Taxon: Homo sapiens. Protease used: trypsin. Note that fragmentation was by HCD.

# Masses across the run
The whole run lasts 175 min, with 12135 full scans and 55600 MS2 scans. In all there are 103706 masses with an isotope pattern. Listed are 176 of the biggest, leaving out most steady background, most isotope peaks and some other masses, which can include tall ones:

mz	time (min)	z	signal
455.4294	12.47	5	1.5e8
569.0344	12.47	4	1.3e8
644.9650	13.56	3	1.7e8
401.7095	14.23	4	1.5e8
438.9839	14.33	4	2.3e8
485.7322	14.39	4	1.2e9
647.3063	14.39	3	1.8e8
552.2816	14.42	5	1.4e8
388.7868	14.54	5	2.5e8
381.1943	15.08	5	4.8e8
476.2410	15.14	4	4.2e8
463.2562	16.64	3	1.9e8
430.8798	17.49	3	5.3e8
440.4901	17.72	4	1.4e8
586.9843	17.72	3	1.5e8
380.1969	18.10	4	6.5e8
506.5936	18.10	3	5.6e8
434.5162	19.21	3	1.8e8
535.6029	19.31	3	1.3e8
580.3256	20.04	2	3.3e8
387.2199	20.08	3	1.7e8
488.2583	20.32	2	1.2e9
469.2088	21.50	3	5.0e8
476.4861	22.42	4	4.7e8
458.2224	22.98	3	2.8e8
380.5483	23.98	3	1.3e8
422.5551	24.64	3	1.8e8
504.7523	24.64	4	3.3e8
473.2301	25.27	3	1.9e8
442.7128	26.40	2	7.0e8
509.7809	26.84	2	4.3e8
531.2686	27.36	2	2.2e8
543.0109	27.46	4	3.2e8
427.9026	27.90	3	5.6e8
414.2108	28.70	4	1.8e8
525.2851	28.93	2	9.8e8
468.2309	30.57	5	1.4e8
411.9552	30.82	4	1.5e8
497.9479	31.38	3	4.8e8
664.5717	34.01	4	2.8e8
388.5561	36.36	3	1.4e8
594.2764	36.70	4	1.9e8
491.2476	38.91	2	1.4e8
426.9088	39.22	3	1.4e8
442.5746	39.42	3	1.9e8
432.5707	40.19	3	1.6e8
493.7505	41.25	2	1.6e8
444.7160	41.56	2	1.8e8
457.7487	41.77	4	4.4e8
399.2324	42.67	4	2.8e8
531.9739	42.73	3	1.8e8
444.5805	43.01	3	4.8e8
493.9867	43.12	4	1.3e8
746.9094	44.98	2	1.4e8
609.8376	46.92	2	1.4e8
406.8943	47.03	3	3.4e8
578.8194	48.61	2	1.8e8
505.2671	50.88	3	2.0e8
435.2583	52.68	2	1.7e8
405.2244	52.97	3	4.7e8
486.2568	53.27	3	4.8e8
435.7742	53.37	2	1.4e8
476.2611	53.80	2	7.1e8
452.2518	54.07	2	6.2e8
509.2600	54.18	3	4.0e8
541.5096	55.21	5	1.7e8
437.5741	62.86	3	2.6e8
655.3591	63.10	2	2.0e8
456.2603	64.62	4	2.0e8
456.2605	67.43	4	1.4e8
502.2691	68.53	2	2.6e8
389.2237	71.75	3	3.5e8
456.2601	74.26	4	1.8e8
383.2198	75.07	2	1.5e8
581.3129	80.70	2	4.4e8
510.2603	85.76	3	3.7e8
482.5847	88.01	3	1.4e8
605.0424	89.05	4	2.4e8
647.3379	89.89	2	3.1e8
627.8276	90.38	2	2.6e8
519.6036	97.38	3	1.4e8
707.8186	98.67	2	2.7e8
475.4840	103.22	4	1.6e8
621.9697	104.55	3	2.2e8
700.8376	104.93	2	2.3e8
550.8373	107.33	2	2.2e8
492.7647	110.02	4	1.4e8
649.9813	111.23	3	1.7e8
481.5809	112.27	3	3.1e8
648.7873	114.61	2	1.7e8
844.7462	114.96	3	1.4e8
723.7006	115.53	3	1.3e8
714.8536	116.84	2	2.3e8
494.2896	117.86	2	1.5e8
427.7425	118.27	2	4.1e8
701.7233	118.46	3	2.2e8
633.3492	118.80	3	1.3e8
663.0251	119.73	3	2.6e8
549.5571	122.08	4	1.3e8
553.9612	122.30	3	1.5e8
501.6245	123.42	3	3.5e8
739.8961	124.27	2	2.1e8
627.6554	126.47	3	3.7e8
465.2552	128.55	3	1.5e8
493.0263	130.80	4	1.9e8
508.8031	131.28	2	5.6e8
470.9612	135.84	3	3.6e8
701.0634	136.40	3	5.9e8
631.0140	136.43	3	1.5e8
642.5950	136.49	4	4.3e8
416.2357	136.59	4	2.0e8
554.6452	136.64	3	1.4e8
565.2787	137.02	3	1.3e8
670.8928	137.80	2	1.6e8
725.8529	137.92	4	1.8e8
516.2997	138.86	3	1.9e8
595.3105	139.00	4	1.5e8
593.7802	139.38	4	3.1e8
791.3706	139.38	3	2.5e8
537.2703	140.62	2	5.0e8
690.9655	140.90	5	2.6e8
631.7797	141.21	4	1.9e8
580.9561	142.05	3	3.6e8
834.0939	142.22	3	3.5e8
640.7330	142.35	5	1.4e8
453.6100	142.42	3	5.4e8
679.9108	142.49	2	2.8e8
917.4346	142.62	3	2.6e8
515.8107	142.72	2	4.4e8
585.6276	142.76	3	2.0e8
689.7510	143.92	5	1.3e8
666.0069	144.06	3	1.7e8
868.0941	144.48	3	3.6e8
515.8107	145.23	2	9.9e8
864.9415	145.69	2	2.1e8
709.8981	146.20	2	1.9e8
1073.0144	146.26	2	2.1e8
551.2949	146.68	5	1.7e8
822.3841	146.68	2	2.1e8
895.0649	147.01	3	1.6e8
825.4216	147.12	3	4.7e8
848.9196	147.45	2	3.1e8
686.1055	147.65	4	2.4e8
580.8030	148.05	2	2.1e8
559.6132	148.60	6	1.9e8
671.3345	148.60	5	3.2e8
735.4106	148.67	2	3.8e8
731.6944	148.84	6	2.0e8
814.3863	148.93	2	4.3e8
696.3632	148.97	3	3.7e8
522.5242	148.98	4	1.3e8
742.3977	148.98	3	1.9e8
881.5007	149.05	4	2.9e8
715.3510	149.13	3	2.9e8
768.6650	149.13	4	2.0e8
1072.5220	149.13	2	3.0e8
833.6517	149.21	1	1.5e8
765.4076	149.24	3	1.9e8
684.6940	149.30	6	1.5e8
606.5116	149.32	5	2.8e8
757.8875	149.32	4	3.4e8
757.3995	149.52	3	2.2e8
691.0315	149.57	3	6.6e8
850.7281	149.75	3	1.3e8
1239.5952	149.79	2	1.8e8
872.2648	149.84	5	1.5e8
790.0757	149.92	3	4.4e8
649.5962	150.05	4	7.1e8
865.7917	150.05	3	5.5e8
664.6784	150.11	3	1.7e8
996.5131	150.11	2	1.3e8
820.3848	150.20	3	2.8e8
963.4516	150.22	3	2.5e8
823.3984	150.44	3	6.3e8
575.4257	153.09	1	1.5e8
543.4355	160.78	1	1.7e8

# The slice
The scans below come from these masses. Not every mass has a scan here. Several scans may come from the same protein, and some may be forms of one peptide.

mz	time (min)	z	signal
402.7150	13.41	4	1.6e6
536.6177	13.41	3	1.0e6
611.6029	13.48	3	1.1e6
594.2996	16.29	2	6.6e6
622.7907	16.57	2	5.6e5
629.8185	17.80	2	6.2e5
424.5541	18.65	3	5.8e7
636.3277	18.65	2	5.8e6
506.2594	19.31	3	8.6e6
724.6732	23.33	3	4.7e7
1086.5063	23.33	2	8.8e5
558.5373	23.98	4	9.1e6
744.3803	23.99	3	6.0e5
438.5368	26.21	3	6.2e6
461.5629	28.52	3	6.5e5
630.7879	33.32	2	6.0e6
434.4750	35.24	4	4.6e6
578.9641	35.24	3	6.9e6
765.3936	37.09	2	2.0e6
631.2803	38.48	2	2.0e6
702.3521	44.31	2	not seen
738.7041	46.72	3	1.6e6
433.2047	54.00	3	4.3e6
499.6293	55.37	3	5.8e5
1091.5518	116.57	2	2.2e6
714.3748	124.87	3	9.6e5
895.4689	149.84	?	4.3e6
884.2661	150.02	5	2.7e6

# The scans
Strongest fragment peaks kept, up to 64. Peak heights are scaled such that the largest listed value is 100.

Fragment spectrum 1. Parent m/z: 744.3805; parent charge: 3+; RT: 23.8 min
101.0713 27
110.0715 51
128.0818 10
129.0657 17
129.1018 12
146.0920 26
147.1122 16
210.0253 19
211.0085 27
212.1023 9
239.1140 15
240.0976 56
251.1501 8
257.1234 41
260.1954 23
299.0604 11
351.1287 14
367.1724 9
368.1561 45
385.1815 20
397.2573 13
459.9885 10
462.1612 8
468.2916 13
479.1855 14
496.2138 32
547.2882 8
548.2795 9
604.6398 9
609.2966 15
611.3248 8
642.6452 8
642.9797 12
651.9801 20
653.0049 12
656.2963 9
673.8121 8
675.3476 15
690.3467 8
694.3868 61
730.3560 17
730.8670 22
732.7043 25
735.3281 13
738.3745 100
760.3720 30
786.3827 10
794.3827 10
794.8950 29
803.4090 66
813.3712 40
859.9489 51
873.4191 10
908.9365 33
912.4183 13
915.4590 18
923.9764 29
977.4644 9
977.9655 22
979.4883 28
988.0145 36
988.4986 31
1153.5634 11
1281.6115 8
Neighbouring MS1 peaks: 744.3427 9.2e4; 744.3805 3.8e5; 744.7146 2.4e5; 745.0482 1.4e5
Annotated peaks: 147.1122 y1 +K; 260.1954 y2 +I; 397.2573 y3 +H; 468.2916 y4 +A; 694.3868 y6 +PE; 547.2882 y9++ +QRD; 611.3248 y10++ +Q; 675.3476 y11++ +Q; 803.4090 y13++ +QQ; 859.9489 y14++ +L; 923.9764 y15++ +Q; 988.0145 y16++ +Q; 257.1234 b2 +QQ; 385.1815 b3 +Q; 129.1018 y1-H2O; 730.8670 y12-NH3++; 794.8950 y13-NH3++; 915.4590 y15-NH3++; 979.4883 y16-NH3++; 239.1140 b2-H2O; 240.0976 b2-NH3; 367.1724 b3-H2O; 368.1561 b3-NH3; 496.2138 b4-NH3; 609.2966 b5-NH3; 760.3720 b12-H2O++; 873.4191 b14-H2O++; 908.9365 b15-H2O++; 977.4644 b16-H2O++; 977.9655 b16-NH3++; 101.0713 a1; 738.3745 p-H2O+++; 251.1501 int(HI); 548.2795 int(PEAHI); 110.0715 immonium H
First choice: QQQQLQQQQQRDPEAHIK, probability 99%

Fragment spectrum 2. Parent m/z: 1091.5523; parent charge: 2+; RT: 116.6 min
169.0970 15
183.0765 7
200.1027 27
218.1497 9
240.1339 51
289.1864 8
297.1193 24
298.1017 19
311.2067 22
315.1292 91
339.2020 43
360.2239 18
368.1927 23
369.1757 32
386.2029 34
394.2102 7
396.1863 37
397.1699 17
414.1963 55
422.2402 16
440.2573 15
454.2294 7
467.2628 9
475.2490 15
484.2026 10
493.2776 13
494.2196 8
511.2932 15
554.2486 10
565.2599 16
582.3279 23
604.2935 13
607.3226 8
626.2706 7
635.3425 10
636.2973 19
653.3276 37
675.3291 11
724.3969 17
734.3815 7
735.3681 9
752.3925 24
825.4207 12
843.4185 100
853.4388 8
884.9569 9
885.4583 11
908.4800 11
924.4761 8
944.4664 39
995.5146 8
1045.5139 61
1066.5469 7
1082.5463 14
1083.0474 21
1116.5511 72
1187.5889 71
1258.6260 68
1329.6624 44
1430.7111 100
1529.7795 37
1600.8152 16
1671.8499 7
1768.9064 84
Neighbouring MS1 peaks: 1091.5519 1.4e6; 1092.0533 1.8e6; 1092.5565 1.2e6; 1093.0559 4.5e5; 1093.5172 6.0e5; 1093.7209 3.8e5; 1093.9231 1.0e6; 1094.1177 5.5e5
Annotated peaks: 218.1497 y2 +AK; 289.1864 y3 +A; 360.2239 y4 +A; 475.2490 y5 +D; 604.2935 y6 +E; 675.3291 y7 +A; 843.4185 y9 +PA; 944.4664 y10 +T; 1045.5139 y11 +T; 1116.5511 y12 +A; 1187.5889 y13 +A; 1258.6260 y14 +A; 1329.6624 y15 +A; 1430.7111 y16 +T; 1529.7795 y17 +V; 1600.8152 y18 +A; 1671.8499 y19 +A; 1768.9064 y20 +P; 884.9569 y20++; 200.1027 b2 +QA; 315.1292 b3 +D; 414.1963 b4 +V; 653.3276 b7 +PAA; 752.3925 b8 +V; 853.4388 b9 +T; 924.4761 b10 +A; 995.5146 b11 +A; 1066.5469 b12 +A; 183.0765 b2-NH3; 297.1193 b3-H2O; 298.1017 b3-NH3; 396.1863 b4-H2O; 397.1699 b4-NH3; 494.2196 b5-NH3; 565.2599 b6-NH3; 636.2973 b7-NH3; 734.3815 b8-H2O; 735.3681 b8-NH3; 386.2029 a4; 724.3969 a8; 1082.5463 p-H2O++; 1083.0474 p-NH3++; 169.0970 int(PA); 240.1339 int(PAA); 339.2020 int(VPAA); 369.1757 int(PAAE); 484.2026 int(PAAED); 885.4583 y20++ 13C
First choice: QADVPAAVTAAAATTPAAEDAAAK, probability 99%

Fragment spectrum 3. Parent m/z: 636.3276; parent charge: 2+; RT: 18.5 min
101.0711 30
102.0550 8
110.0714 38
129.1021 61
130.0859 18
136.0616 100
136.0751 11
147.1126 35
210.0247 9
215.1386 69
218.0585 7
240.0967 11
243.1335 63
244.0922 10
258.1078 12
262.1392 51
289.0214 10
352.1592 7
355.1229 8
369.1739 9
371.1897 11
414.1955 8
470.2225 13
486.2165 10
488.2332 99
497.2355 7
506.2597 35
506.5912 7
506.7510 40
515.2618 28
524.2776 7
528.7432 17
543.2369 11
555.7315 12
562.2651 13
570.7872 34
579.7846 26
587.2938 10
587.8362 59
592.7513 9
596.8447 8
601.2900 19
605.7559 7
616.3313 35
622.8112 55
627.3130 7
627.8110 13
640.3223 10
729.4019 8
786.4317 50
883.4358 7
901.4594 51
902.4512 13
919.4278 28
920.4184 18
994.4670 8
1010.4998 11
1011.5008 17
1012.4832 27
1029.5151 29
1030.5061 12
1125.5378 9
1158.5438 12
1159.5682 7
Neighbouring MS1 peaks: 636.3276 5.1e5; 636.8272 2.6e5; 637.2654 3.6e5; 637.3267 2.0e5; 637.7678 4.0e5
Annotated peaks: 147.1126 y1 +K; 262.1392 y2 +D; 488.2332 y4 +PE; 616.3313 y5 +K; 729.4019 y6 +I; 786.4317 y7 +G; 901.4594 y8 +D; 1029.5151 y9 +Q; 515.2618 y9++; 1158.5438 y10 +E; 579.7846 y10++; 243.1335 b2 +IE; 371.1897 b3 +Q; 486.2165 b4 +D; 543.2369 b5 +G; 1010.4998 b9; 1125.5378 b10 +D; 129.1021 y1-H2O; 130.0859 y1-NH3; 470.2225 y4-H2O; 883.4358 y8-H2O; 1011.5008 y9-H2O; 1012.4832 y9-NH3; 506.2597 y9-H2O++; 506.7510 y9-NH3++; 570.7872 y10-H2O++; 215.1386 a2; 627.3130 p-H2O++; 627.8110 p-NH3++; 240.0967 int(EQ-H2O); 244.0922 int(QD); 258.1078 int(EQ); 414.1955 int(QDGI); 101.0711 immonium Q; 102.0550 immonium E
First choice: IEQDGIKPEDK, probability 99%

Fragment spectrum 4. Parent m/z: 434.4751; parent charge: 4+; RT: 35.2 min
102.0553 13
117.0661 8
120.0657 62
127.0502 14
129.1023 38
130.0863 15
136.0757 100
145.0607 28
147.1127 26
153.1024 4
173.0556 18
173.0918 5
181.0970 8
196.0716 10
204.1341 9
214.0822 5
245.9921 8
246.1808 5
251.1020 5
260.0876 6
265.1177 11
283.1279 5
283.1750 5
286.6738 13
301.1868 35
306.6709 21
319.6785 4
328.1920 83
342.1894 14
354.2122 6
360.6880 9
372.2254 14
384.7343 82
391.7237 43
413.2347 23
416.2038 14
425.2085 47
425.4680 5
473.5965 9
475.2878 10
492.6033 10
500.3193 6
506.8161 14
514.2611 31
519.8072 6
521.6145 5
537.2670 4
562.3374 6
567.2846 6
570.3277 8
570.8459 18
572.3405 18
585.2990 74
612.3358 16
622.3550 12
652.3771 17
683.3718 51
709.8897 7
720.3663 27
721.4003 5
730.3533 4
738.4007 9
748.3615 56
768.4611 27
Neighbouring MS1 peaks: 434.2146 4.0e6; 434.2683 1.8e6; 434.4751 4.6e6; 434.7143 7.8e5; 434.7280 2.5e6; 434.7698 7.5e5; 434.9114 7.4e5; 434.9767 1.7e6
Annotated peaks: 147.1127 y1 +K; 204.1341 y2 +G; 301.1868 y3 +P; 372.2254 y4 +A; 500.3193 y5 +K; 506.8161 y10++; 570.8459 y11++ +Q; 652.3771 y12++ +Y; 709.8897 y13++ +D; 473.5965 y13+++; 738.4007 y14++ +G; 492.6033 y14+++; 521.6145 y15+++ +S; 173.0556 b2 +DG; 260.0876 b3 +S; 129.1023 y1-H2O; 130.0863 y1-NH3; 283.1750 y3-H2O; 354.2122 y4-H2O; 562.3374 y11-NH3++; 145.0607 a2; 136.0757 immonium Y
First choice: DGSGDYQSRGLVKAPGK, probability 99%

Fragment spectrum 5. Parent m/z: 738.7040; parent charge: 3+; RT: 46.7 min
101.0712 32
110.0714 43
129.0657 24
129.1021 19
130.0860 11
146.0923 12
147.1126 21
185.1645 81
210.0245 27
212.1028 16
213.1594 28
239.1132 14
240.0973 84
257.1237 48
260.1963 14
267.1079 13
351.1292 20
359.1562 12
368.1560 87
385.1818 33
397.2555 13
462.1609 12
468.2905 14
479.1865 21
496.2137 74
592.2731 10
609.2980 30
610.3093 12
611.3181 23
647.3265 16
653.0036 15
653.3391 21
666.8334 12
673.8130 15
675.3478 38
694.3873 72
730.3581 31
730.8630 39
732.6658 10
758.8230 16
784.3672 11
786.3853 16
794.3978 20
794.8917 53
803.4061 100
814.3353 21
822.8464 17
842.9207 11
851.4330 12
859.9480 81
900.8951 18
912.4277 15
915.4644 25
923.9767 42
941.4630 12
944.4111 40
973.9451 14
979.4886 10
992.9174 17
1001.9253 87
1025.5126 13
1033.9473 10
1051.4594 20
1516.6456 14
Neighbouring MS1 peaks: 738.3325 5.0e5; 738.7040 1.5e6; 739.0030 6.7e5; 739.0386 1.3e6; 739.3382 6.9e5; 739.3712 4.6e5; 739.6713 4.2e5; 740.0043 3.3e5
Against scan 1, the neutral mass is about 17.03 Da lighter. Shared peaks include that scan's y3, y4, y6, y10++, y11++, y13++, y14++ and y15++. Moved by the same mass: that scan's b2 to 240.0973, b3 to 368.1560.
Annotated peaks: 147.1126 y1 +K; 260.1963 y2 +I; 397.2555 y3 +H; 468.2905 y4 +A; 694.3873 y6 +PE; 611.3181 y10++; 675.3478 y11++ +Q; 803.4061 y13++ +QQ; 859.9480 y14++ +L; 923.9767 y15++ +Q; 240.0973 b2 +(pyro)-QQ; 368.1560 b3 +Q; 496.2137 b4 +Q; 609.2980 b5 +L; 129.1021 y1-H2O; 130.0860 y1-NH3; 666.8334 y11-NH3++; 730.8630 y12-NH3++; 794.3978 y13-H2O++; 794.8917 y13-NH3++; 851.4330 y14-NH3++; 915.4644 y15-NH3++; 979.4886 y16-NH3++; 351.1292 b3-NH3; 479.1865 b4-NH3; 592.2731 b5-NH3; 212.1028 a2; 257.1237 int(QQ); 385.1818 int(QQQ); 101.0712 immonium Q; 110.0714 immonium H
First choice: (pyro)-QQQQLQQQQQRDPEAHIK, probability 99%

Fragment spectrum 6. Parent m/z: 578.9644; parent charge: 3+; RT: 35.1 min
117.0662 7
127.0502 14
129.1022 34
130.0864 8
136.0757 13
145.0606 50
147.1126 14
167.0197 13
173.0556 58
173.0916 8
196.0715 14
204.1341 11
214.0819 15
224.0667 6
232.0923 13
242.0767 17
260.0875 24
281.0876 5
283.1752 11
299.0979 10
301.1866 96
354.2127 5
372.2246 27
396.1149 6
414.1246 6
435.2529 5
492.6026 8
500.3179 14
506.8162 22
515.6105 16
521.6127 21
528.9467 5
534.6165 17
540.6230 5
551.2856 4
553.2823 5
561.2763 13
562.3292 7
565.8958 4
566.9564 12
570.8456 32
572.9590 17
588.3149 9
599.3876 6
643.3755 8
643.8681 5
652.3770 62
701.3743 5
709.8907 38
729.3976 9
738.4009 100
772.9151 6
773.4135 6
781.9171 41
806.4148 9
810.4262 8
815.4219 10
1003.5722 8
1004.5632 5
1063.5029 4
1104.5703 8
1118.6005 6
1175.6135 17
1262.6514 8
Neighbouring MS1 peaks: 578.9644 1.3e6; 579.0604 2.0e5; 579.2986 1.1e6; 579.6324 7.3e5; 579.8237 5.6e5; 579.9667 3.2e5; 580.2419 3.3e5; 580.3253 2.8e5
Same neutral mass as scan 4, in a different charge state and at about the same time. Recurring here: that scan's y5, y10++, y11++, y12++, y13++, y14++, y14+++ and y15+++.
Annotated peaks: 147.1126 y1 +K; 204.1341 y2 +G; 301.1866 y3 +P; 372.2246 y4 +A; 500.3179 y5 +K; 599.3876 y6 +V; 506.8162 y10++; 570.8456 y11++ +Q; 652.3770 y12++ +Y; 709.8907 y13++ +D; 738.4009 y14++ +G; 492.6026 y14+++; 781.9171 y15++ +S; 521.6127 y15+++; 810.4262 y16++ +G; 540.6230 y16+++; 173.0556 b2 +DG; 260.0875 b3 +S; 129.1022 y1-H2O; 130.0864 y1-NH3; 283.1752 y3-H2O; 354.2127 y4-H2O; 562.3292 y11-NH3++; 643.3755 y12-H2O++; 643.8681 y12-NH3++; 701.3743 y13-NH3++; 729.3976 y14-H2O++; 772.9151 y15-H2O++; 242.0767 b3-H2O; 299.0979 b4-H2O; 414.1246 b5-H2O; 145.0606 a2; 232.0923 a3; 572.9590 p-H2O+++; 136.0757 immonium Y; 773.4135 y15-H2O++ 13C
First choice: DGSGDYQSRGLVKAPGK, probability 99%

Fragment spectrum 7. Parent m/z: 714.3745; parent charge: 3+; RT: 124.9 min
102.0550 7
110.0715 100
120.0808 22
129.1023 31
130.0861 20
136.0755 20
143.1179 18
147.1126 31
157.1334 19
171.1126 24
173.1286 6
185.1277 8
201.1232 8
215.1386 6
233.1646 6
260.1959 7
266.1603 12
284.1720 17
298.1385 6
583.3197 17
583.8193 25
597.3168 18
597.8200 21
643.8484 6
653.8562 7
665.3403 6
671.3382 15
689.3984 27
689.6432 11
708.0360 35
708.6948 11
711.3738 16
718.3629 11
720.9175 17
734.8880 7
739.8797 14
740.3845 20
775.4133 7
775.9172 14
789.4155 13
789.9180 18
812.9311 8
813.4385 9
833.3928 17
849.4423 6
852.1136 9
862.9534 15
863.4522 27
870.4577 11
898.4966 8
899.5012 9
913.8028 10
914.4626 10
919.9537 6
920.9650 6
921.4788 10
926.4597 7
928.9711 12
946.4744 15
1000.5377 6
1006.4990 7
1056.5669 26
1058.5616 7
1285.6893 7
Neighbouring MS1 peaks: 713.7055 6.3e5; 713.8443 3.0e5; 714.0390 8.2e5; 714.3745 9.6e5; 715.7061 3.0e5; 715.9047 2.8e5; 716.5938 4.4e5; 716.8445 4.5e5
Annotated peaks: 147.1126 y1 +K; 284.1720 y2 +H; 718.3629 y6; 833.3928 y7 +D; 946.4744 y8 +L; 185.1277 b2 +AI; 898.4966 b8; 1056.5669 b10 +TG; 597.3168 b11++ +H; 653.8562 b12++ +L; 711.3738 b13++ +D; 739.8797 b14++ +G; 789.4155 b15++ +V; 862.9534 b16++ +F; 129.1023 y1-H2O; 130.0861 y1-NH3; 266.1603 y2-H2O; 919.9537 b17-NH3++; 157.1334 a2; 708.0360 p-NH3+++; 102.0550 immonium E; 110.0715 immonium H; 120.0808 immonium F; 597.8200 b11++ 13C; 740.3845 b14++ 13C; 789.9180 b15++ 13C; 863.4522 b16++ 13C; 899.5012 b8 13C
First choice: AIEIRSVETGHLDGVFMHK isolated at M+2, probability 99%

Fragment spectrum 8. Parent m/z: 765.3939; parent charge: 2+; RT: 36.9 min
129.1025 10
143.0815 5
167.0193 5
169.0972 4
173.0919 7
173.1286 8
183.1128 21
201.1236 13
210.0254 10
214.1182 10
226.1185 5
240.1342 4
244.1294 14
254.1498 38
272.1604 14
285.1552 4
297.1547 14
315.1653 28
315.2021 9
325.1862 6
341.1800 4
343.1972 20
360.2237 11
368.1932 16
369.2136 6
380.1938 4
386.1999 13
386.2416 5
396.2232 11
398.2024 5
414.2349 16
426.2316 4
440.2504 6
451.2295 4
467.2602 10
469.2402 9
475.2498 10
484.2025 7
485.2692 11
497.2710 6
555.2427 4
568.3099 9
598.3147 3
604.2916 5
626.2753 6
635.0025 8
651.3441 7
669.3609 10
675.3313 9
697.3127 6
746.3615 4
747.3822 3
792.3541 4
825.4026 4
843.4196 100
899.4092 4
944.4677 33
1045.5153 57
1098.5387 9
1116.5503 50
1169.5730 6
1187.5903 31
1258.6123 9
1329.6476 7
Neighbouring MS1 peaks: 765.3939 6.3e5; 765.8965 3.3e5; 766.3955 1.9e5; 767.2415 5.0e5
Compared with scan 2, this peptide measures about 652.32 Da lighter. Recurring here: that scan's y5, y6, y7, y9, y10, y11, y12 and y13. Moved by the same mass: scan 2's b9 to 201.1236 (b2 here), b10 to 272.1604 (b3 here), b11 to 343.1972 (b4 here), b12 to 414.2349 (b5 here).
Annotated peaks: 360.2237 y4; 475.2498 y5 +D; 604.2916 y6 +E; 675.3313 y7 +A; 746.3615 y8 +A; 843.4196 y9 +P; 944.4677 y10 +T; 1045.5153 y11 +T; 1116.5503 y12 +A; 1187.5903 y13 +A; 201.1236 b2 +VT; 272.1604 b3 +A; 343.1972 b4 +A; 414.2349 b5 +A; 485.2692 b6 +A; 129.1025 y1-H2O; 825.4026 y9-H2O; 1098.5387 y12-H2O; 1169.5730 y13-H2O; 183.1128 b2-H2O; 254.1498 b3-H2O; 325.1862 b4-H2O; 396.2232 b5-H2O; 467.2602 b6-H2O; 568.3099 b7-H2O; 669.3609 b8-H2O; 173.1286 a2; 315.2021 a4; 386.2416 a5; 143.0815 int(AA); 169.0972 int(PA); 173.0919 int(TA); 214.1182 int(AAA); 226.1185 int(TAA-H2O); 240.1342 int(PAA); 244.1294 int(TAA); 285.1552 int(AAAA); 315.1653 int(TAAA); 341.1800 int(TPAA); 484.2025 int(PAAED); 555.2427 int(PAAEDA)
First choice: VTAAAATTPAAEDAAAK, probability 99%

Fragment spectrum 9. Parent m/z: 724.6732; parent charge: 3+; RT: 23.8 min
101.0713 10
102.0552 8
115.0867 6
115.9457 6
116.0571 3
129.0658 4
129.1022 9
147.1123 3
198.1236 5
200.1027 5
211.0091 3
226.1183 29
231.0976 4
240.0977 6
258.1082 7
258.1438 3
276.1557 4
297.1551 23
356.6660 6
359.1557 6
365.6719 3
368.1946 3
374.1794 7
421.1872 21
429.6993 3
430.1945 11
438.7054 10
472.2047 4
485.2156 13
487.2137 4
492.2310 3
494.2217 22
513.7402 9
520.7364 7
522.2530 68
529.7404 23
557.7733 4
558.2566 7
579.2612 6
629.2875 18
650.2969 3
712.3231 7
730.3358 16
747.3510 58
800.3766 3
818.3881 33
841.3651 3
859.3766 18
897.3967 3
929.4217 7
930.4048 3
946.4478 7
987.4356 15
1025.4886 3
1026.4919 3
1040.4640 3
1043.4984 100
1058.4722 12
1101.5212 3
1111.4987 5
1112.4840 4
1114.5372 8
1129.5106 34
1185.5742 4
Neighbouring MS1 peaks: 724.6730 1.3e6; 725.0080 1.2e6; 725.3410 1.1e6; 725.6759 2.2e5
Annotated peaks: 147.1123 y1 +K; 276.1557 y2 +E; 492.2310 y4 +SE; 579.2612 y5 +S; 650.2969 y6 +A; 747.3510 y7 +P; 374.1794 y7++; 818.3881 y8 +A; 946.4478 y9 +Q; 1043.4984 y10 +P; 522.2530 y10++; 1114.5372 y11 +A; 557.7733 y11++; 1185.5742 y12 +A; 929.4217 y19++; 487.2137 b5; 558.2566 b6 +A; 629.2875 b7 +A; 730.3358 b8 +T; 365.6719 b8++; 859.3766 b9 +E; 430.1945 b9++; 987.4356 b10 +Q; 494.2217 b10++; 1058.4722 b11 +A; 529.7404 b11++; 1129.5106 b12 +A; 129.1022 y1-H2O; 258.1438 y2-H2O; 800.3766 y8-H2O; 1025.4886 y10-H2O; 513.7402 y10-NH3++; 297.1551 b3-H2O; 712.3231 b8-H2O; 356.6660 b8-H2O++; 841.3651 b9-H2O; 421.1872 b9-H2O++; 485.2156 b10-H2O++; 1040.4640 b11-H2O; 520.7364 b11-H2O++; 1111.4987 b12-H2O; 1112.4840 b12-NH3; 1101.5212 a12; 198.1236 int(PQ-CO); 200.1027 int(QA); 226.1183 int(PQ); 231.0976 int(TE); 240.0977 int(EQ-H2O); 258.1082 int(EQ); 359.1557 int(TEQ); 368.1946 int(QAAP); 472.2047 int(PASSE); 101.0713 immonium Q; 102.0552 immonium E; 1026.4919 y10-H2O 13C
First choice: KGEGDAATEQAAPQAPASSEEK, probability 99%

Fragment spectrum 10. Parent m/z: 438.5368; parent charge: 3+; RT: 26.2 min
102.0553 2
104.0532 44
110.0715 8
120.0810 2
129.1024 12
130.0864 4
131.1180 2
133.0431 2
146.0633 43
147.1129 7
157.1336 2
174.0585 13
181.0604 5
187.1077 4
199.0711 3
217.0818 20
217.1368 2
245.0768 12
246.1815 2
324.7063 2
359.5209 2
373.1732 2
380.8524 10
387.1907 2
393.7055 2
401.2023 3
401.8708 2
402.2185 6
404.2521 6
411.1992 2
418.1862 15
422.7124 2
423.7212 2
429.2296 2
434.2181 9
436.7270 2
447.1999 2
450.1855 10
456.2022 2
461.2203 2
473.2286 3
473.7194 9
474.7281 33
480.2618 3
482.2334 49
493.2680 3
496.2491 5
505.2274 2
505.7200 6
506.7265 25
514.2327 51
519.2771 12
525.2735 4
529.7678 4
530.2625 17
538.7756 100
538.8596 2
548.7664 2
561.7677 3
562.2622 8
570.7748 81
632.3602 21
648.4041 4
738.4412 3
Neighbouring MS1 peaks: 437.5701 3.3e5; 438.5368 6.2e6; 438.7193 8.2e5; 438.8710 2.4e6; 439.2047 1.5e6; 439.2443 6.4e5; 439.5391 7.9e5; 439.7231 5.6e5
Annotated peaks: 147.1129 y1 +K; 434.2181 y6++; 514.2327 y7++ +C(cam); 570.7748 y8++ +L; 380.8524 y8+++; 174.0585 b1 +(ac)-M; 129.1024 y1-H2O; 130.0864 y1-NH3; 402.2185 y6-CH4SO++; 482.2334 y7-CH4SO++; 505.2274 y7-H2O++; 505.7200 y7-NH3++; 538.7756 y8-CH4SO++; 561.7677 y8-H2O++; 562.2622 y8-NH3++; 146.0633 a1; 104.0532 immonium M; 133.0431 immonium C(cam)
First choice: (ac)-MLC(cam)C(cam)M(ox)RRTK, probability 98%

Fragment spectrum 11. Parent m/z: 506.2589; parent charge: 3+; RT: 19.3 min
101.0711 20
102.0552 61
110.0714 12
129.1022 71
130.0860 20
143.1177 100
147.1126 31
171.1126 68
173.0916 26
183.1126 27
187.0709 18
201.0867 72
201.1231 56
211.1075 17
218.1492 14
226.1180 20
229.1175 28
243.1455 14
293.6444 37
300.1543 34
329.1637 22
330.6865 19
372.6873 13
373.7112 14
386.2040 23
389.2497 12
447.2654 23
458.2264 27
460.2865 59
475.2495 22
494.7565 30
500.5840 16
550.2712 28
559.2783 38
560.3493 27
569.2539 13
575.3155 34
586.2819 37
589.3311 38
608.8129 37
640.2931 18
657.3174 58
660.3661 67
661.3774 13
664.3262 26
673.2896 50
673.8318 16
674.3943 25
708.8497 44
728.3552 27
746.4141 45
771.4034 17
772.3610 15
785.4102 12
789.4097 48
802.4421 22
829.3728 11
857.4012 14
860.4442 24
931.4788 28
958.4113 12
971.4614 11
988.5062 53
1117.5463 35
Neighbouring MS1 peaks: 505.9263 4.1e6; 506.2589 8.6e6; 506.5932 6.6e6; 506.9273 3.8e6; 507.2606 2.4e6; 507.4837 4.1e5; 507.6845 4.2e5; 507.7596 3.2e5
Annotated peaks: 147.1126 y1 +K; 389.2497 y3 +NK; 460.2865 y4 +A; 589.3311 y5 +E; 660.3661 y6 +A; 330.6865 y6++; 789.4097 y7 +E; 860.4442 y8 +A; 931.4788 y9 +A; 458.2264 b4; 586.2819 b5 +Q; 293.6444 b5++; 657.3174 b6 +A; 329.1637 b6++; 728.3552 b7 +A; 857.4012 b8 +E; 129.1022 y1-H2O; 130.0860 y1-NH3; 771.4034 y7-H2O; 386.2040 y7-H2O++; 226.1180 b2-H2O; 569.2539 b5-NH3; 640.2931 b6-NH3; 500.5840 p-NH3+++; 101.0711 immonium Q; 102.0552 immonium E
First choice: KDDVQAAEAEANKK, probability 99%
Another precursor seems to contribute: GGSRGEEVGELSRGK/3 at m/z 506.59, with 447.2654 y4; 560.3493 y5; 673.2896 b7; 746.4141 y7; 772.3610 b8; 829.3728 b9

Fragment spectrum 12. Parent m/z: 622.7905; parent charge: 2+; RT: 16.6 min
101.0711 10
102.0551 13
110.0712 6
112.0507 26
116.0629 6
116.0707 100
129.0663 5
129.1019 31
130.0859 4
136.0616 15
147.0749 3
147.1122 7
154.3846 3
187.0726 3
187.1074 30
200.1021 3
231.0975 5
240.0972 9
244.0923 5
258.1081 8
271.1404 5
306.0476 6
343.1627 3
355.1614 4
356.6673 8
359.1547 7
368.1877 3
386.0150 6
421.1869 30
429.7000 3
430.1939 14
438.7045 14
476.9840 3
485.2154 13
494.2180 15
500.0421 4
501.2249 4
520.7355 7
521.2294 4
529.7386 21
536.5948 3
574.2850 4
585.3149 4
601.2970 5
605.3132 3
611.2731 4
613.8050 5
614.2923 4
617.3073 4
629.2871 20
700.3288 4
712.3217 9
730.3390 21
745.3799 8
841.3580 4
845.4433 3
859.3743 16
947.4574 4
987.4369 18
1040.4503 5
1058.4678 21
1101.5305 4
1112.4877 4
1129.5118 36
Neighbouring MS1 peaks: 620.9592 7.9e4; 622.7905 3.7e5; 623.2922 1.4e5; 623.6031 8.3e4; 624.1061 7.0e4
Against scan 9, this peptide measures about 927.43 Da lighter. Recurring here: that scan's b8, b9, b9++, b10, b10++, b11, b11++ and b12. Moved by the same mass: that scan's y10 to 116.0707 (y1 here), y11 to 187.1074 (y2 here).
Annotated peaks: 116.0707 y1 +P; 187.1074 y2 +A; 629.2871 b7; 730.3390 b8 +T; 859.3743 b9 +E; 430.1939 b9++; 987.4369 b10 +Q; 494.2180 b10++; 1058.4678 b11 +A; 529.7386 b11++; 1129.5118 b12 +A; 355.1614 b4-NH3; 611.2731 b7-H2O; 712.3217 b8-H2O; 356.6673 b8-H2O++; 841.3580 b9-H2O; 421.1869 b9-H2O++; 485.2154 b10-H2O++; 1040.4503 b11-H2O; 520.7355 b11-H2O++; 521.2294 b11-NH3++; 1112.4877 b12-NH3; 601.2970 a7; 187.0726 int(GE); 200.1021 int(QA); 231.0975 int(TE); 240.0972 int(EQ-H2O); 244.0923 int(GEG); 258.1081 int(EQ); 271.1404 int(QAA); 359.1547 int(TEQ); 101.0711 immonium Q; 102.0551 immonium E
First choice: KGEGDAATEQAAP, probability 99%

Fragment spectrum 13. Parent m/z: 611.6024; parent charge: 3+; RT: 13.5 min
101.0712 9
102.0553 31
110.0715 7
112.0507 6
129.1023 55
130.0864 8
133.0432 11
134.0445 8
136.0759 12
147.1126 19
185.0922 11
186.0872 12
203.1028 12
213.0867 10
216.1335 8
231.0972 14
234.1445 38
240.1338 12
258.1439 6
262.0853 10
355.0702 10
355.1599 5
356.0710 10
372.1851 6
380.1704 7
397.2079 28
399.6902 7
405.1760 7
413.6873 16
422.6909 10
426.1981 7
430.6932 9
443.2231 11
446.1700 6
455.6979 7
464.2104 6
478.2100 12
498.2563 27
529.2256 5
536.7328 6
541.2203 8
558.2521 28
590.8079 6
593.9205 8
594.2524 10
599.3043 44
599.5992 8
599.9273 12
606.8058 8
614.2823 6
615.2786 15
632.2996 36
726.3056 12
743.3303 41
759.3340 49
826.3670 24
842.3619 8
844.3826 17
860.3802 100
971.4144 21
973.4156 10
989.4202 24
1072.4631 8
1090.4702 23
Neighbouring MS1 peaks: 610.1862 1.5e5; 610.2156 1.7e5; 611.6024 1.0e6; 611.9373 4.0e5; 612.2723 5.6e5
Annotated peaks: 147.1126 y1 +K; 234.1445 y2 +S; 397.2079 y3 +Y; 498.2563 y4 +T; 599.3043 y5 +T; 759.3340 y6 +C(cam); 380.1704 y6++; 860.3802 y7 +T; 430.6932 y7++; 989.4202 y8 +E; 1090.4702 y9 +T; 258.1439 b2 +KE; 372.1851 b3 +N; 443.2231 b4 +A; 558.2521 b5 +D; 615.2786 b6 +G; 743.3303 b7 +Q; 844.3826 b8 +T; 422.6909 b8++; 973.4156 b9 +E; 129.1023 y1-H2O; 130.0864 y1-NH3; 216.1335 y2-H2O; 842.3619 y7-H2O; 971.4144 y8-H2O; 1072.4631 y9-H2O; 536.7328 y9-H2O++; 240.1338 b2-H2O; 355.1599 b3-NH3; 426.1981 b4-NH3; 541.2203 b5-NH3; 726.3056 b7-NH3; 826.3670 b8-H2O; 413.6873 b8-H2O++; 478.2100 b9-H2O++; 529.2256 b10-NH3++; 185.0922 int(TT-H2O); 186.0872 int(NA); 203.1028 int(TT); 213.0867 int(TE-H2O); 231.0972 int(TE); 262.0853 int(TC(cam)); 101.0712 immonium Q; 102.0553 immonium E; 133.0432 immonium C(cam); 136.0759 immonium Y
First choice: KENADGQTETC(cam)TTYSK, probability 99%

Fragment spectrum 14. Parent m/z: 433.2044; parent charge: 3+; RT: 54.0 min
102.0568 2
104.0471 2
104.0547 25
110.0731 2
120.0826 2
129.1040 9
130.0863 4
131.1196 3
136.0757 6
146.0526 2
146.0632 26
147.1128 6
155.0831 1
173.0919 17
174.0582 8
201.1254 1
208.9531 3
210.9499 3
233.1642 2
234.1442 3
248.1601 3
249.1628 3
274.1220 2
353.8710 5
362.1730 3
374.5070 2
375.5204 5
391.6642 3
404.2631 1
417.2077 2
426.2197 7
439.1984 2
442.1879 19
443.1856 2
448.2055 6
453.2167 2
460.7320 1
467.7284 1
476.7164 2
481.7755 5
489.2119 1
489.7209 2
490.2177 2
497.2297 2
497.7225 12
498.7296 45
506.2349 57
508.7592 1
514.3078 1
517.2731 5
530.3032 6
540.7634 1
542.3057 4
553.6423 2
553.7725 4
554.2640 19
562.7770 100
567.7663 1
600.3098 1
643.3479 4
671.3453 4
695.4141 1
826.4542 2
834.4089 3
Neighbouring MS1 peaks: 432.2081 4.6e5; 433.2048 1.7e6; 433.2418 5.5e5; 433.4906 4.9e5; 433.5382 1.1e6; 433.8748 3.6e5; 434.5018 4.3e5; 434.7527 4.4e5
Relative to scan 10, this peptide measures about 16.00 Da lighter. Recurring here: that scan's b1 and y1. Moved by the same mass, divided by the ion's charge: scan 10's y6++ to 426.2197, y7++ to 506.2349, y8++ to 562.7770, y8+++ to 375.5204.
Annotated peaks: 147.1128 y1 +K; 248.1601 y2 +T; 404.2631 y3 +R; 426.2197 y6++ +C(cam)MR; 506.2349 y7++ +C(cam); 562.7770 y8++ +L; 375.5204 y8+++; 174.0582 b1 +(ac)-M; 130.0863 y1-NH3; 834.4089 y6-NH3; 497.2297 y7-H2O++; 497.7225 y7-NH3++; 553.7725 y8-H2O++; 554.2640 y8-NH3++; 146.0632 a1; 274.1220 int(LC(cam)); 104.0547 immonium M
First choice: (ac)-MLC(cam)C(cam)MRRTK, probability 99%

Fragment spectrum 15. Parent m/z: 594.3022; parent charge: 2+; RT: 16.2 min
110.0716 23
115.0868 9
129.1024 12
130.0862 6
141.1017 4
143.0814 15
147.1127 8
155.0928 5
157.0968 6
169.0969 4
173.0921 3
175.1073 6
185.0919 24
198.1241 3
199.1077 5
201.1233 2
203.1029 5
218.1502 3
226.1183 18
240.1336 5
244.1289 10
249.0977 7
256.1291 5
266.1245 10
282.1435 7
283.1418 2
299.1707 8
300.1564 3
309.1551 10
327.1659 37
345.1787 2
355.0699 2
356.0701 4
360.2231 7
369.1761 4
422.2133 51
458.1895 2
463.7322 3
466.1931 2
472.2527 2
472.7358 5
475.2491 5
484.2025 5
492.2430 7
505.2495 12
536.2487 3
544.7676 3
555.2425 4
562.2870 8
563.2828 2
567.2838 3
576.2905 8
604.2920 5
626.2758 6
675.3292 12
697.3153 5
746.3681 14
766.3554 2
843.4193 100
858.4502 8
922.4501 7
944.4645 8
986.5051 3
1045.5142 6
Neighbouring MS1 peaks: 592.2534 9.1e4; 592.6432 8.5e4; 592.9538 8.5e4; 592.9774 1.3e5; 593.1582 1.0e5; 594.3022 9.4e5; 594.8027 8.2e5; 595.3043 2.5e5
Compared with scan 8, the neutral mass is about 342.18 Da lighter. Recurring here: that scan's y4, y5, y6, y7, y8, y9, y10 and y11. Shifted by that mass: scan 8's b6 to 143.0814 (b2 here).
Annotated peaks: 147.1127 y1 +K; 218.1502 y2 +A; 360.2231 y4 +AA; 475.2491 y5 +D; 604.2920 y6 +E; 675.3292 y7 +A; 746.3681 y8 +A; 843.4193 y9 +P; 422.2133 y9++; 944.4645 y10 +T; 472.7358 y10++; 1045.5142 y11 +T; 143.0814 b2 +AA; 244.1289 b3 +T; 345.1787 b4 +T; 129.1024 y1-H2O; 130.0862 y1-NH3; 201.1233 y2-NH3; 463.7322 y10-H2O++; 226.1183 b3-H2O; 327.1659 b4-H2O; 115.0868 a2; 141.1017 int(PA-CO); 169.0969 int(PA); 173.0921 int(AT); 175.1073 int(TT-CO); 185.0919 int(TT-H2O); 199.1077 int(TP); 203.1029 int(TT); 240.1336 int(PAA); 282.1435 int(TTP-H2O); 300.1564 int(TTP); 369.1761 int(PAAE); 484.2025 int(PAAED); 555.2425 int(PAAEDA)
First choice: AATTPAAEDAAAK, probability 90%

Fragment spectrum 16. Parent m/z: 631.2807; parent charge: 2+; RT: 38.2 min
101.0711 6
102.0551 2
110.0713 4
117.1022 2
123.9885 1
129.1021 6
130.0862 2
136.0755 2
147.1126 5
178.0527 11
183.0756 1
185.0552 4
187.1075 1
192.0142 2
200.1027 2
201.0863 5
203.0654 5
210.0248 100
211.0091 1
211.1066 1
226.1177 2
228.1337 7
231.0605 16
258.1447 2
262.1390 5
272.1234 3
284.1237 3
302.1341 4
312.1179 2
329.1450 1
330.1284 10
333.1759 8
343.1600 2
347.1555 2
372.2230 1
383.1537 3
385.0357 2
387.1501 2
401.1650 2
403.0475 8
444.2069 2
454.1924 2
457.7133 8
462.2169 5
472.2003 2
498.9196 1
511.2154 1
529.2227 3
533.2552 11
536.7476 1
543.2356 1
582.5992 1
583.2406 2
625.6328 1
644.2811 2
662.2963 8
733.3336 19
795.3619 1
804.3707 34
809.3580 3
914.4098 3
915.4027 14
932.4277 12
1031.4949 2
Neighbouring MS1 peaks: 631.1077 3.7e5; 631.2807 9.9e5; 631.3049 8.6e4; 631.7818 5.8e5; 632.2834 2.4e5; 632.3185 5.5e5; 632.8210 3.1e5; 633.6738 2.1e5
Annotated peaks: 147.1126 y1 +K; 262.1390 y2 +N(deam); 333.1759 y3 +A; 462.2169 y4 +E; 533.2552 y5 +A; 662.2963 y6 +E; 733.3336 y7 +A; 804.3707 y8 +A; 932.4277 y9 +Q; 1031.4949 y10 +V; 231.0605 b2 +DD; 330.1284 b3 +V; 529.2227 b5 +QA; 129.1021 y1-H2O; 130.0862 y1-NH3; 444.2069 y4-H2O; 644.2811 y6-H2O; 914.4098 y9-H2O; 915.4027 y9-NH3; 457.7133 y9-H2O++; 312.1179 b3-H2O; 511.2154 b5-H2O; 203.0654 a2; 302.1341 a3; 183.0756 int(AE-H2O); 200.1027 int(QA); 201.0863 int(AE); 228.1337 int(VQ); 272.1234 int(AAE); 343.1600 int(DVQ); 387.1501 int(AEAN(deam)); 401.1650 int(AEAE); 101.0711 immonium Q; 102.0551 immonium E
First choice: DDVQAAEAEAN(deam)K, probability 99%

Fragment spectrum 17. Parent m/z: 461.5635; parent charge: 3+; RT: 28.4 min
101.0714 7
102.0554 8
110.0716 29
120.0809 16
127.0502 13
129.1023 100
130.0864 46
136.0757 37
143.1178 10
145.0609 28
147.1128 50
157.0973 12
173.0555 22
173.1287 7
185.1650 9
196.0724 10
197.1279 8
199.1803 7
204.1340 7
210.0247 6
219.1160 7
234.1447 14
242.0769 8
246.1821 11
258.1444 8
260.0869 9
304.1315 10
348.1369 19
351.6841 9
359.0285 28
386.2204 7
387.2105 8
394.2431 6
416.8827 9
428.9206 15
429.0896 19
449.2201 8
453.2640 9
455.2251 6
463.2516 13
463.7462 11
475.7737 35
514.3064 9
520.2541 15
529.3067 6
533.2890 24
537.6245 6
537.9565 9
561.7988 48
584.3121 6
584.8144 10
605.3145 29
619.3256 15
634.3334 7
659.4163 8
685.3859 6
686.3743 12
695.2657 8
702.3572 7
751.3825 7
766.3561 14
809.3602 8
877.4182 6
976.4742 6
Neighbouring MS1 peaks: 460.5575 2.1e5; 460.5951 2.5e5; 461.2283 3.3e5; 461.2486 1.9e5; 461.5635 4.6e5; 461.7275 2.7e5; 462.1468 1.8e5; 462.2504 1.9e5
Annotated peaks: 147.1128 y1 +K; 246.1821 y2 +V; 659.4163 y6; 394.2431 y7++ +Q; 475.7737 y8++ +Y; 533.2890 y9++ +D; 561.7988 y10++ +G; 605.3145 y11++ +S; 173.0555 b2 +DG; 260.0869 b3 +S; 129.1023 y1-H2O; 130.0864 y1-NH3; 242.0769 b3-H2O; 145.0609 a2; 455.2251 p-H2O+++; 101.0714 immonium Q; 136.0757 immonium Y
First choice: DGSGDYQSRGLVK isolated at M+1, probability 99%

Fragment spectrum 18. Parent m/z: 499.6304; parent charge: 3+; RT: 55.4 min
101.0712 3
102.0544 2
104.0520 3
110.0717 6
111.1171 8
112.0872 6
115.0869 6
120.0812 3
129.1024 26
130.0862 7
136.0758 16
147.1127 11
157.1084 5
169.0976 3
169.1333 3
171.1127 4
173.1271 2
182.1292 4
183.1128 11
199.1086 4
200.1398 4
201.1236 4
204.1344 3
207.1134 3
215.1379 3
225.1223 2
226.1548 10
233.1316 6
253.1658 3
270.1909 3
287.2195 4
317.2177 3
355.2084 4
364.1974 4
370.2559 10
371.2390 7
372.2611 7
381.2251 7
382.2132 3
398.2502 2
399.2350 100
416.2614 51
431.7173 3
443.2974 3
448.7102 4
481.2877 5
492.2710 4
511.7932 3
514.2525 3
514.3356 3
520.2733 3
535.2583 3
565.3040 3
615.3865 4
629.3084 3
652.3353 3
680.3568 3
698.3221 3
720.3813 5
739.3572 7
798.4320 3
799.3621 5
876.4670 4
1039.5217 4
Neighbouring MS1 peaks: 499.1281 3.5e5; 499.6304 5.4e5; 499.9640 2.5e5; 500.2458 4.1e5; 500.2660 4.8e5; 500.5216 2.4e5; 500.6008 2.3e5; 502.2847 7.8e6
Annotated peaks: 147.1127 y1 +K; 355.2084 y3 +AH; 492.2710 y4 +H; 129.1024 y1-H2O; 130.0862 y1-NH3; 225.1223 b2-H2O; 102.0544 a1; 215.1379 a2; 110.0717 immonium H; 112.0872 immonium R-NH3
First choice: EILRGLAHLHAHK isolated at M+2, probability 55% / anything else, probability 45%

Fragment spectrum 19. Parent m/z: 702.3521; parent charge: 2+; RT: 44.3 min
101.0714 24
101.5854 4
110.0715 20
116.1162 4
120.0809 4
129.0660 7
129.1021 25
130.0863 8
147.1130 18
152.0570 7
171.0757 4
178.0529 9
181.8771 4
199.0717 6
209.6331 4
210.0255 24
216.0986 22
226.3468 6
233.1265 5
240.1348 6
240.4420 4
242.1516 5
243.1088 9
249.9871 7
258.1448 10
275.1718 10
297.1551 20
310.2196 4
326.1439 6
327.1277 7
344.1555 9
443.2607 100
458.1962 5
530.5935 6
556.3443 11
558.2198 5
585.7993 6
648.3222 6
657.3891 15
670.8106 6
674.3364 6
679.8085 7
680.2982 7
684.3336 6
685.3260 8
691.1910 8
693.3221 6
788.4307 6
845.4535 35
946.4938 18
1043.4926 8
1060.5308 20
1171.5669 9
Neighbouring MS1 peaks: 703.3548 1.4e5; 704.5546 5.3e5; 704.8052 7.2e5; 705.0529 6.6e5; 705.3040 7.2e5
Annotated peaks: 147.1130 y1 +K; 275.1718 y2 +Q; 443.2607 y4 +PA; 556.3443 y5 +L; 657.3891 y6 +T; 788.4307 y7 +M; 845.4535 y8 +G; 946.4938 y9 +T; 1060.5308 y10 +N; 216.0986 b2 +TN; 344.1555 b3 +Q; 458.1962 b4 +N; 129.1021 y1-H2O; 130.0863 y1-NH3; 258.1448 y2-NH3; 1171.5669 y11-NH3; 585.7993 y11-H2O++; 199.0717 b2-NH3; 326.1439 b3-H2O; 327.1277 b3-NH3; 243.1088 int(NQ); 297.1551 int(PAQ); 101.0714 immonium Q
First choice: TNQNTGMTLPAQK, probability 99%

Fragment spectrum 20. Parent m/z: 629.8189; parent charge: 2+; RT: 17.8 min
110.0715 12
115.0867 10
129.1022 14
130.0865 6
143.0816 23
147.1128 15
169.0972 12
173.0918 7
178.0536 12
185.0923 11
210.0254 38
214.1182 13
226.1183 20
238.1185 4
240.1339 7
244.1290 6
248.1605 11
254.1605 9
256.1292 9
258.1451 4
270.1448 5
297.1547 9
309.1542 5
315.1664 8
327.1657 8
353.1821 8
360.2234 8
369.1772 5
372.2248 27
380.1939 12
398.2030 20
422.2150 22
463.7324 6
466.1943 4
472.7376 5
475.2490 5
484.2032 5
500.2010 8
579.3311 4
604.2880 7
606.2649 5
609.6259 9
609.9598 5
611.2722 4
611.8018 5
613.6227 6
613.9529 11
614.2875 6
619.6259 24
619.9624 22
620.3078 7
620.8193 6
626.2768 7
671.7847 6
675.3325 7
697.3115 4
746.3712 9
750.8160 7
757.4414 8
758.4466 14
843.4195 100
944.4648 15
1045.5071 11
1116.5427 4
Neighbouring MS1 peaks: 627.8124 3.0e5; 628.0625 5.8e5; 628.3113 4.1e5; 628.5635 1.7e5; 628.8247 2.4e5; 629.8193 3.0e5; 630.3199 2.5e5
Compared with scan 15, the neutral mass is about 71.03 Da heavier. Shared peaks include scan 15's y6, y7, y8, y9, y9++, y10, y10++ and y11. Shifted by that mass: scan 15's b3 to 315.1664 (b4 here).
Annotated peaks: 147.1128 y1 +K; 360.2234 y4 +AAA; 475.2490 y5 +D; 604.2880 y6 +E; 675.3325 y7 +A; 746.3712 y8 +A; 843.4195 y9 +P; 422.2150 y9++; 944.4648 y10 +T; 472.7376 y10++; 1045.5071 y11 +T; 1116.5427 y12 +A; 143.0816 b2 +AA; 214.1182 b3 +A; 315.1664 b4 +T; 129.1022 y1-H2O; 130.0865 y1-NH3; 463.7324 y10-H2O++; 297.1547 b4-H2O; 398.2030 b5-H2O; 115.0867 a2; 620.8193 p-H2O++; 169.0972 int(PA); 173.0918 int(AT); 226.1183 int(AAT-H2O); 240.1339 int(PAA); 244.1290 int(AAT); 270.1448 int(TPA); 369.1772 int(PAAE); 484.2032 int(PAAED)
First choice: AAATTPAAEDAAAK, probability 99%

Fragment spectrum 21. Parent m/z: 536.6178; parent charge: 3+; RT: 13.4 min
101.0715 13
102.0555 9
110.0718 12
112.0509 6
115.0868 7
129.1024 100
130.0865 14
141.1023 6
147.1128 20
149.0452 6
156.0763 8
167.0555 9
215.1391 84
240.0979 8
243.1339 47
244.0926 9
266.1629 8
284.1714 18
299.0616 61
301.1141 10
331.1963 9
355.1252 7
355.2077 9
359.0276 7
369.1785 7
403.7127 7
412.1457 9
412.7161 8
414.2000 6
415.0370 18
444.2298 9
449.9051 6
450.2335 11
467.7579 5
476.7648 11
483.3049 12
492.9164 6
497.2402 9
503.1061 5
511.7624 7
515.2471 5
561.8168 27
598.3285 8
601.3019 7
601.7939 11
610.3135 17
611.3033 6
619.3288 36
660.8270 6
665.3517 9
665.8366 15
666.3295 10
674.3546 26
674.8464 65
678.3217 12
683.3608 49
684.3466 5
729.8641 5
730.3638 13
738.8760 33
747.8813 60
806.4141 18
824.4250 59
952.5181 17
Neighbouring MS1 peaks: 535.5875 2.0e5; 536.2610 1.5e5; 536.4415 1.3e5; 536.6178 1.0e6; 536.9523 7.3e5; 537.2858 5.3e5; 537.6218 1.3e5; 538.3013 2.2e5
Compared with scan 3, this peptide measures about 336.19 Da heavier. Shared peaks include scan 3's b2 and y1. Moved by the same mass, divided by the ion's charge: scan 3's y2 to 598.3285 (y5 here), y4 to 824.4250 (y7 here), y5 to 952.5181 (y8 here), y9++ to 683.3608 (y12++ here), y10++ to 747.8813 (y13++ here).
Annotated peaks: 147.1128 y1 +K; 284.1714 y2 +H; 355.2077 y3 +A; 483.3049 y4 +K; 598.3285 y5 +D; 824.4250 y7 +PE; 412.7161 y7++; 952.5181 y8 +K; 476.7648 y8++; 561.8168 y10++ +GI; 619.3288 y11++ +D; 683.3608 y12++ +Q; 747.8813 y13++ +E; 243.1339 b2 +IE; 129.1024 y1-H2O; 130.0865 y1-NH3; 266.1629 y2-H2O; 806.4141 y7-H2O; 403.7127 y7-H2O++; 467.7579 y8-H2O++; 674.3546 y12-H2O++; 674.8464 y12-NH3++; 738.8760 y13-H2O++; 215.1391 a2; 244.0926 int(QD); 301.1141 int(QDG); 414.2000 int(QDGI); 678.3217 int(PEDKAH); 101.0715 immonium Q; 102.0555 immonium E; 110.0718 immonium H
First choice: IEQDGIKPEDKAHK, probability 99%

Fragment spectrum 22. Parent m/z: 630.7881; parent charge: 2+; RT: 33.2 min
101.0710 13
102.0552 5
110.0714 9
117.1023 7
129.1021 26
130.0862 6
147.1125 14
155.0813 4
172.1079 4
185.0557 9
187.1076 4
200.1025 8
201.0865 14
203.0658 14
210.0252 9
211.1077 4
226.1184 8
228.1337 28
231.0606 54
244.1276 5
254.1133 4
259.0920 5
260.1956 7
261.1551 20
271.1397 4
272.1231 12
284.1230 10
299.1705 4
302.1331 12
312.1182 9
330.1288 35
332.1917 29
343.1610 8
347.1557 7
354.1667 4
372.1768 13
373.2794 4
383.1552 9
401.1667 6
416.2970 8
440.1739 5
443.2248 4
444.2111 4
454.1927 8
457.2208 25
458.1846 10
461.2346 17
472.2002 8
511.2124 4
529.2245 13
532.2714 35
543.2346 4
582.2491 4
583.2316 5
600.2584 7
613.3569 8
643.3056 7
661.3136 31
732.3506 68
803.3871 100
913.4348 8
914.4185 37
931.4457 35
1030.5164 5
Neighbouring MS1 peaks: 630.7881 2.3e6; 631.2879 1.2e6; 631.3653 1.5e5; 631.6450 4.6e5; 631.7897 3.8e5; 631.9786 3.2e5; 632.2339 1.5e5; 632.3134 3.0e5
Against scan 16, the neutral mass is about 0.99 Da lighter. Shared peaks include that scan's b2, b3, b5 and y1. Moved by the same mass: scan 16's y2 to 261.1551, y3 to 332.1917, y4 to 461.2346, y5 to 532.2714, y6 to 661.3136.
Annotated peaks: 147.1125 y1 +K; 261.1551 y2 +N; 332.1917 y3 +A; 461.2346 y4 +E; 532.2714 y5 +A; 661.3136 y6 +E; 732.3506 y7 +A; 803.3871 y8 +A; 931.4457 y9 +Q; 1030.5164 y10 +V; 231.0606 b2 +DD; 330.1288 b3 +V; 458.1846 b4 +Q; 529.2245 b5 +A; 600.2584 b6 +A; 129.1021 y1-H2O; 130.0862 y1-NH3; 244.1276 y2-NH3; 443.2248 y4-H2O; 444.2111 y4-NH3; 643.3056 y6-H2O; 913.4348 y9-H2O; 914.4185 y9-NH3; 457.2208 y9-H2O++; 312.1182 b3-H2O; 440.1739 b4-H2O; 511.2124 b5-H2O; 582.2491 b6-H2O; 583.2316 b6-NH3; 203.0658 a2; 302.1331 a3; 172.1079 int(QA-CO); 200.1025 int(QA); 201.0865 int(AE); 228.1337 int(VQ); 254.1133 int(AAE-H2O); 271.1397 int(QAA); 272.1231 int(AAE); 299.1705 int(VQA); 343.1610 int(DVQ); 401.1667 int(AEAE); 101.0710 immonium Q; 102.0552 immonium E
First choice: DDVQAAEAEANK, probability 99%

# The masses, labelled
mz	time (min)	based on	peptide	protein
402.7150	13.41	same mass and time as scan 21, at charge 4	IEQDGIKPEDKAHK	GAP43
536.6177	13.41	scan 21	IEQDGIKPEDKAHK	GAP43
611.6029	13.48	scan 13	KENADGQTETC(cam)TTYSK	PHAF1
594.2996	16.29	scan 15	AATTPAAEDAAAK	GAP43
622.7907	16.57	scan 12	KGEGDAATEQAAP	GAP43
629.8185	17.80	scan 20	AAATTPAAEDAAAK	GAP43
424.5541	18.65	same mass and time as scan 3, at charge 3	IEQDGIKPEDK	GAP43
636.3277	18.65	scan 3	IEQDGIKPEDK	GAP43
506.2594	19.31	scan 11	KDDVQAAEAEANKK	GAP43
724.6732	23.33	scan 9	KGEGDAATEQAAPQAPASSEEK	GAP43
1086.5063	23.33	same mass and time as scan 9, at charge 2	KGEGDAATEQAAPQAPASSEEK	GAP43
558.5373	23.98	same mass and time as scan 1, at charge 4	QQQQLQQQQQRDPEAHIK	MINK1
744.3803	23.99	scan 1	QQQQLQQQQQRDPEAHIK	MINK1
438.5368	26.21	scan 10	(ac)-MLC(cam)C(cam)M(ox)RRTK	GAP43
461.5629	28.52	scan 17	DGSGDYQSRGLVK isolated at M+1	MINK1
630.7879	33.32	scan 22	DDVQAAEAEANK	GAP43
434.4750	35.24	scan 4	DGSGDYQSRGLVKAPGK	MINK1
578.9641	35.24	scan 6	DGSGDYQSRGLVKAPGK	MINK1
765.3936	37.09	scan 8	VTAAAATTPAAEDAAAK	GAP43
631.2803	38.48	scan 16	DDVQAAEAEAN(deam)K	GAP43
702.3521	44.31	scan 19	TNQNTGMTLPAQK	RIGI
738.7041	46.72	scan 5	(pyro)-QQQQLQQQQQRDPEAHIK	MINK1
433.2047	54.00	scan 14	(ac)-MLC(cam)C(cam)MRRTK	GAP43
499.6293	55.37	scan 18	EILRGLAHLHAHK isolated at M+2 (uncertain)	MINK1, if the peptide is right
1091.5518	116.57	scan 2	QADVPAAVTAAAATTPAAEDAAAK	GAP43
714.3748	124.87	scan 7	AIEIRSVETGHLDGVFMHK isolated at M+2	MINK1 (or a close relative)
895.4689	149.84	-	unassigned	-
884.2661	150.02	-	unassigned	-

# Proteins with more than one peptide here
- Scans 1, 4, 5, 6, 7 and 17: 4 peptides of Misshapen-like kinase 1 (MINK1, Q8N4C8). These scans cover residues 371-388, 932-948 and 1273-1291 of its 1332 residues. 1 of the peptides could also come from a close relative. Scan 18 may belong here too.
- Scans 2, 3, 8, 9, 10, 11, 12, 14, 15, 16, 20, 21 and 22: 11 peptides of Neuromodulin (GAP43, P17677). These scans cover residues 1-9, 20-33, 56-69, 113-134 and 167-190 of its 238 residues.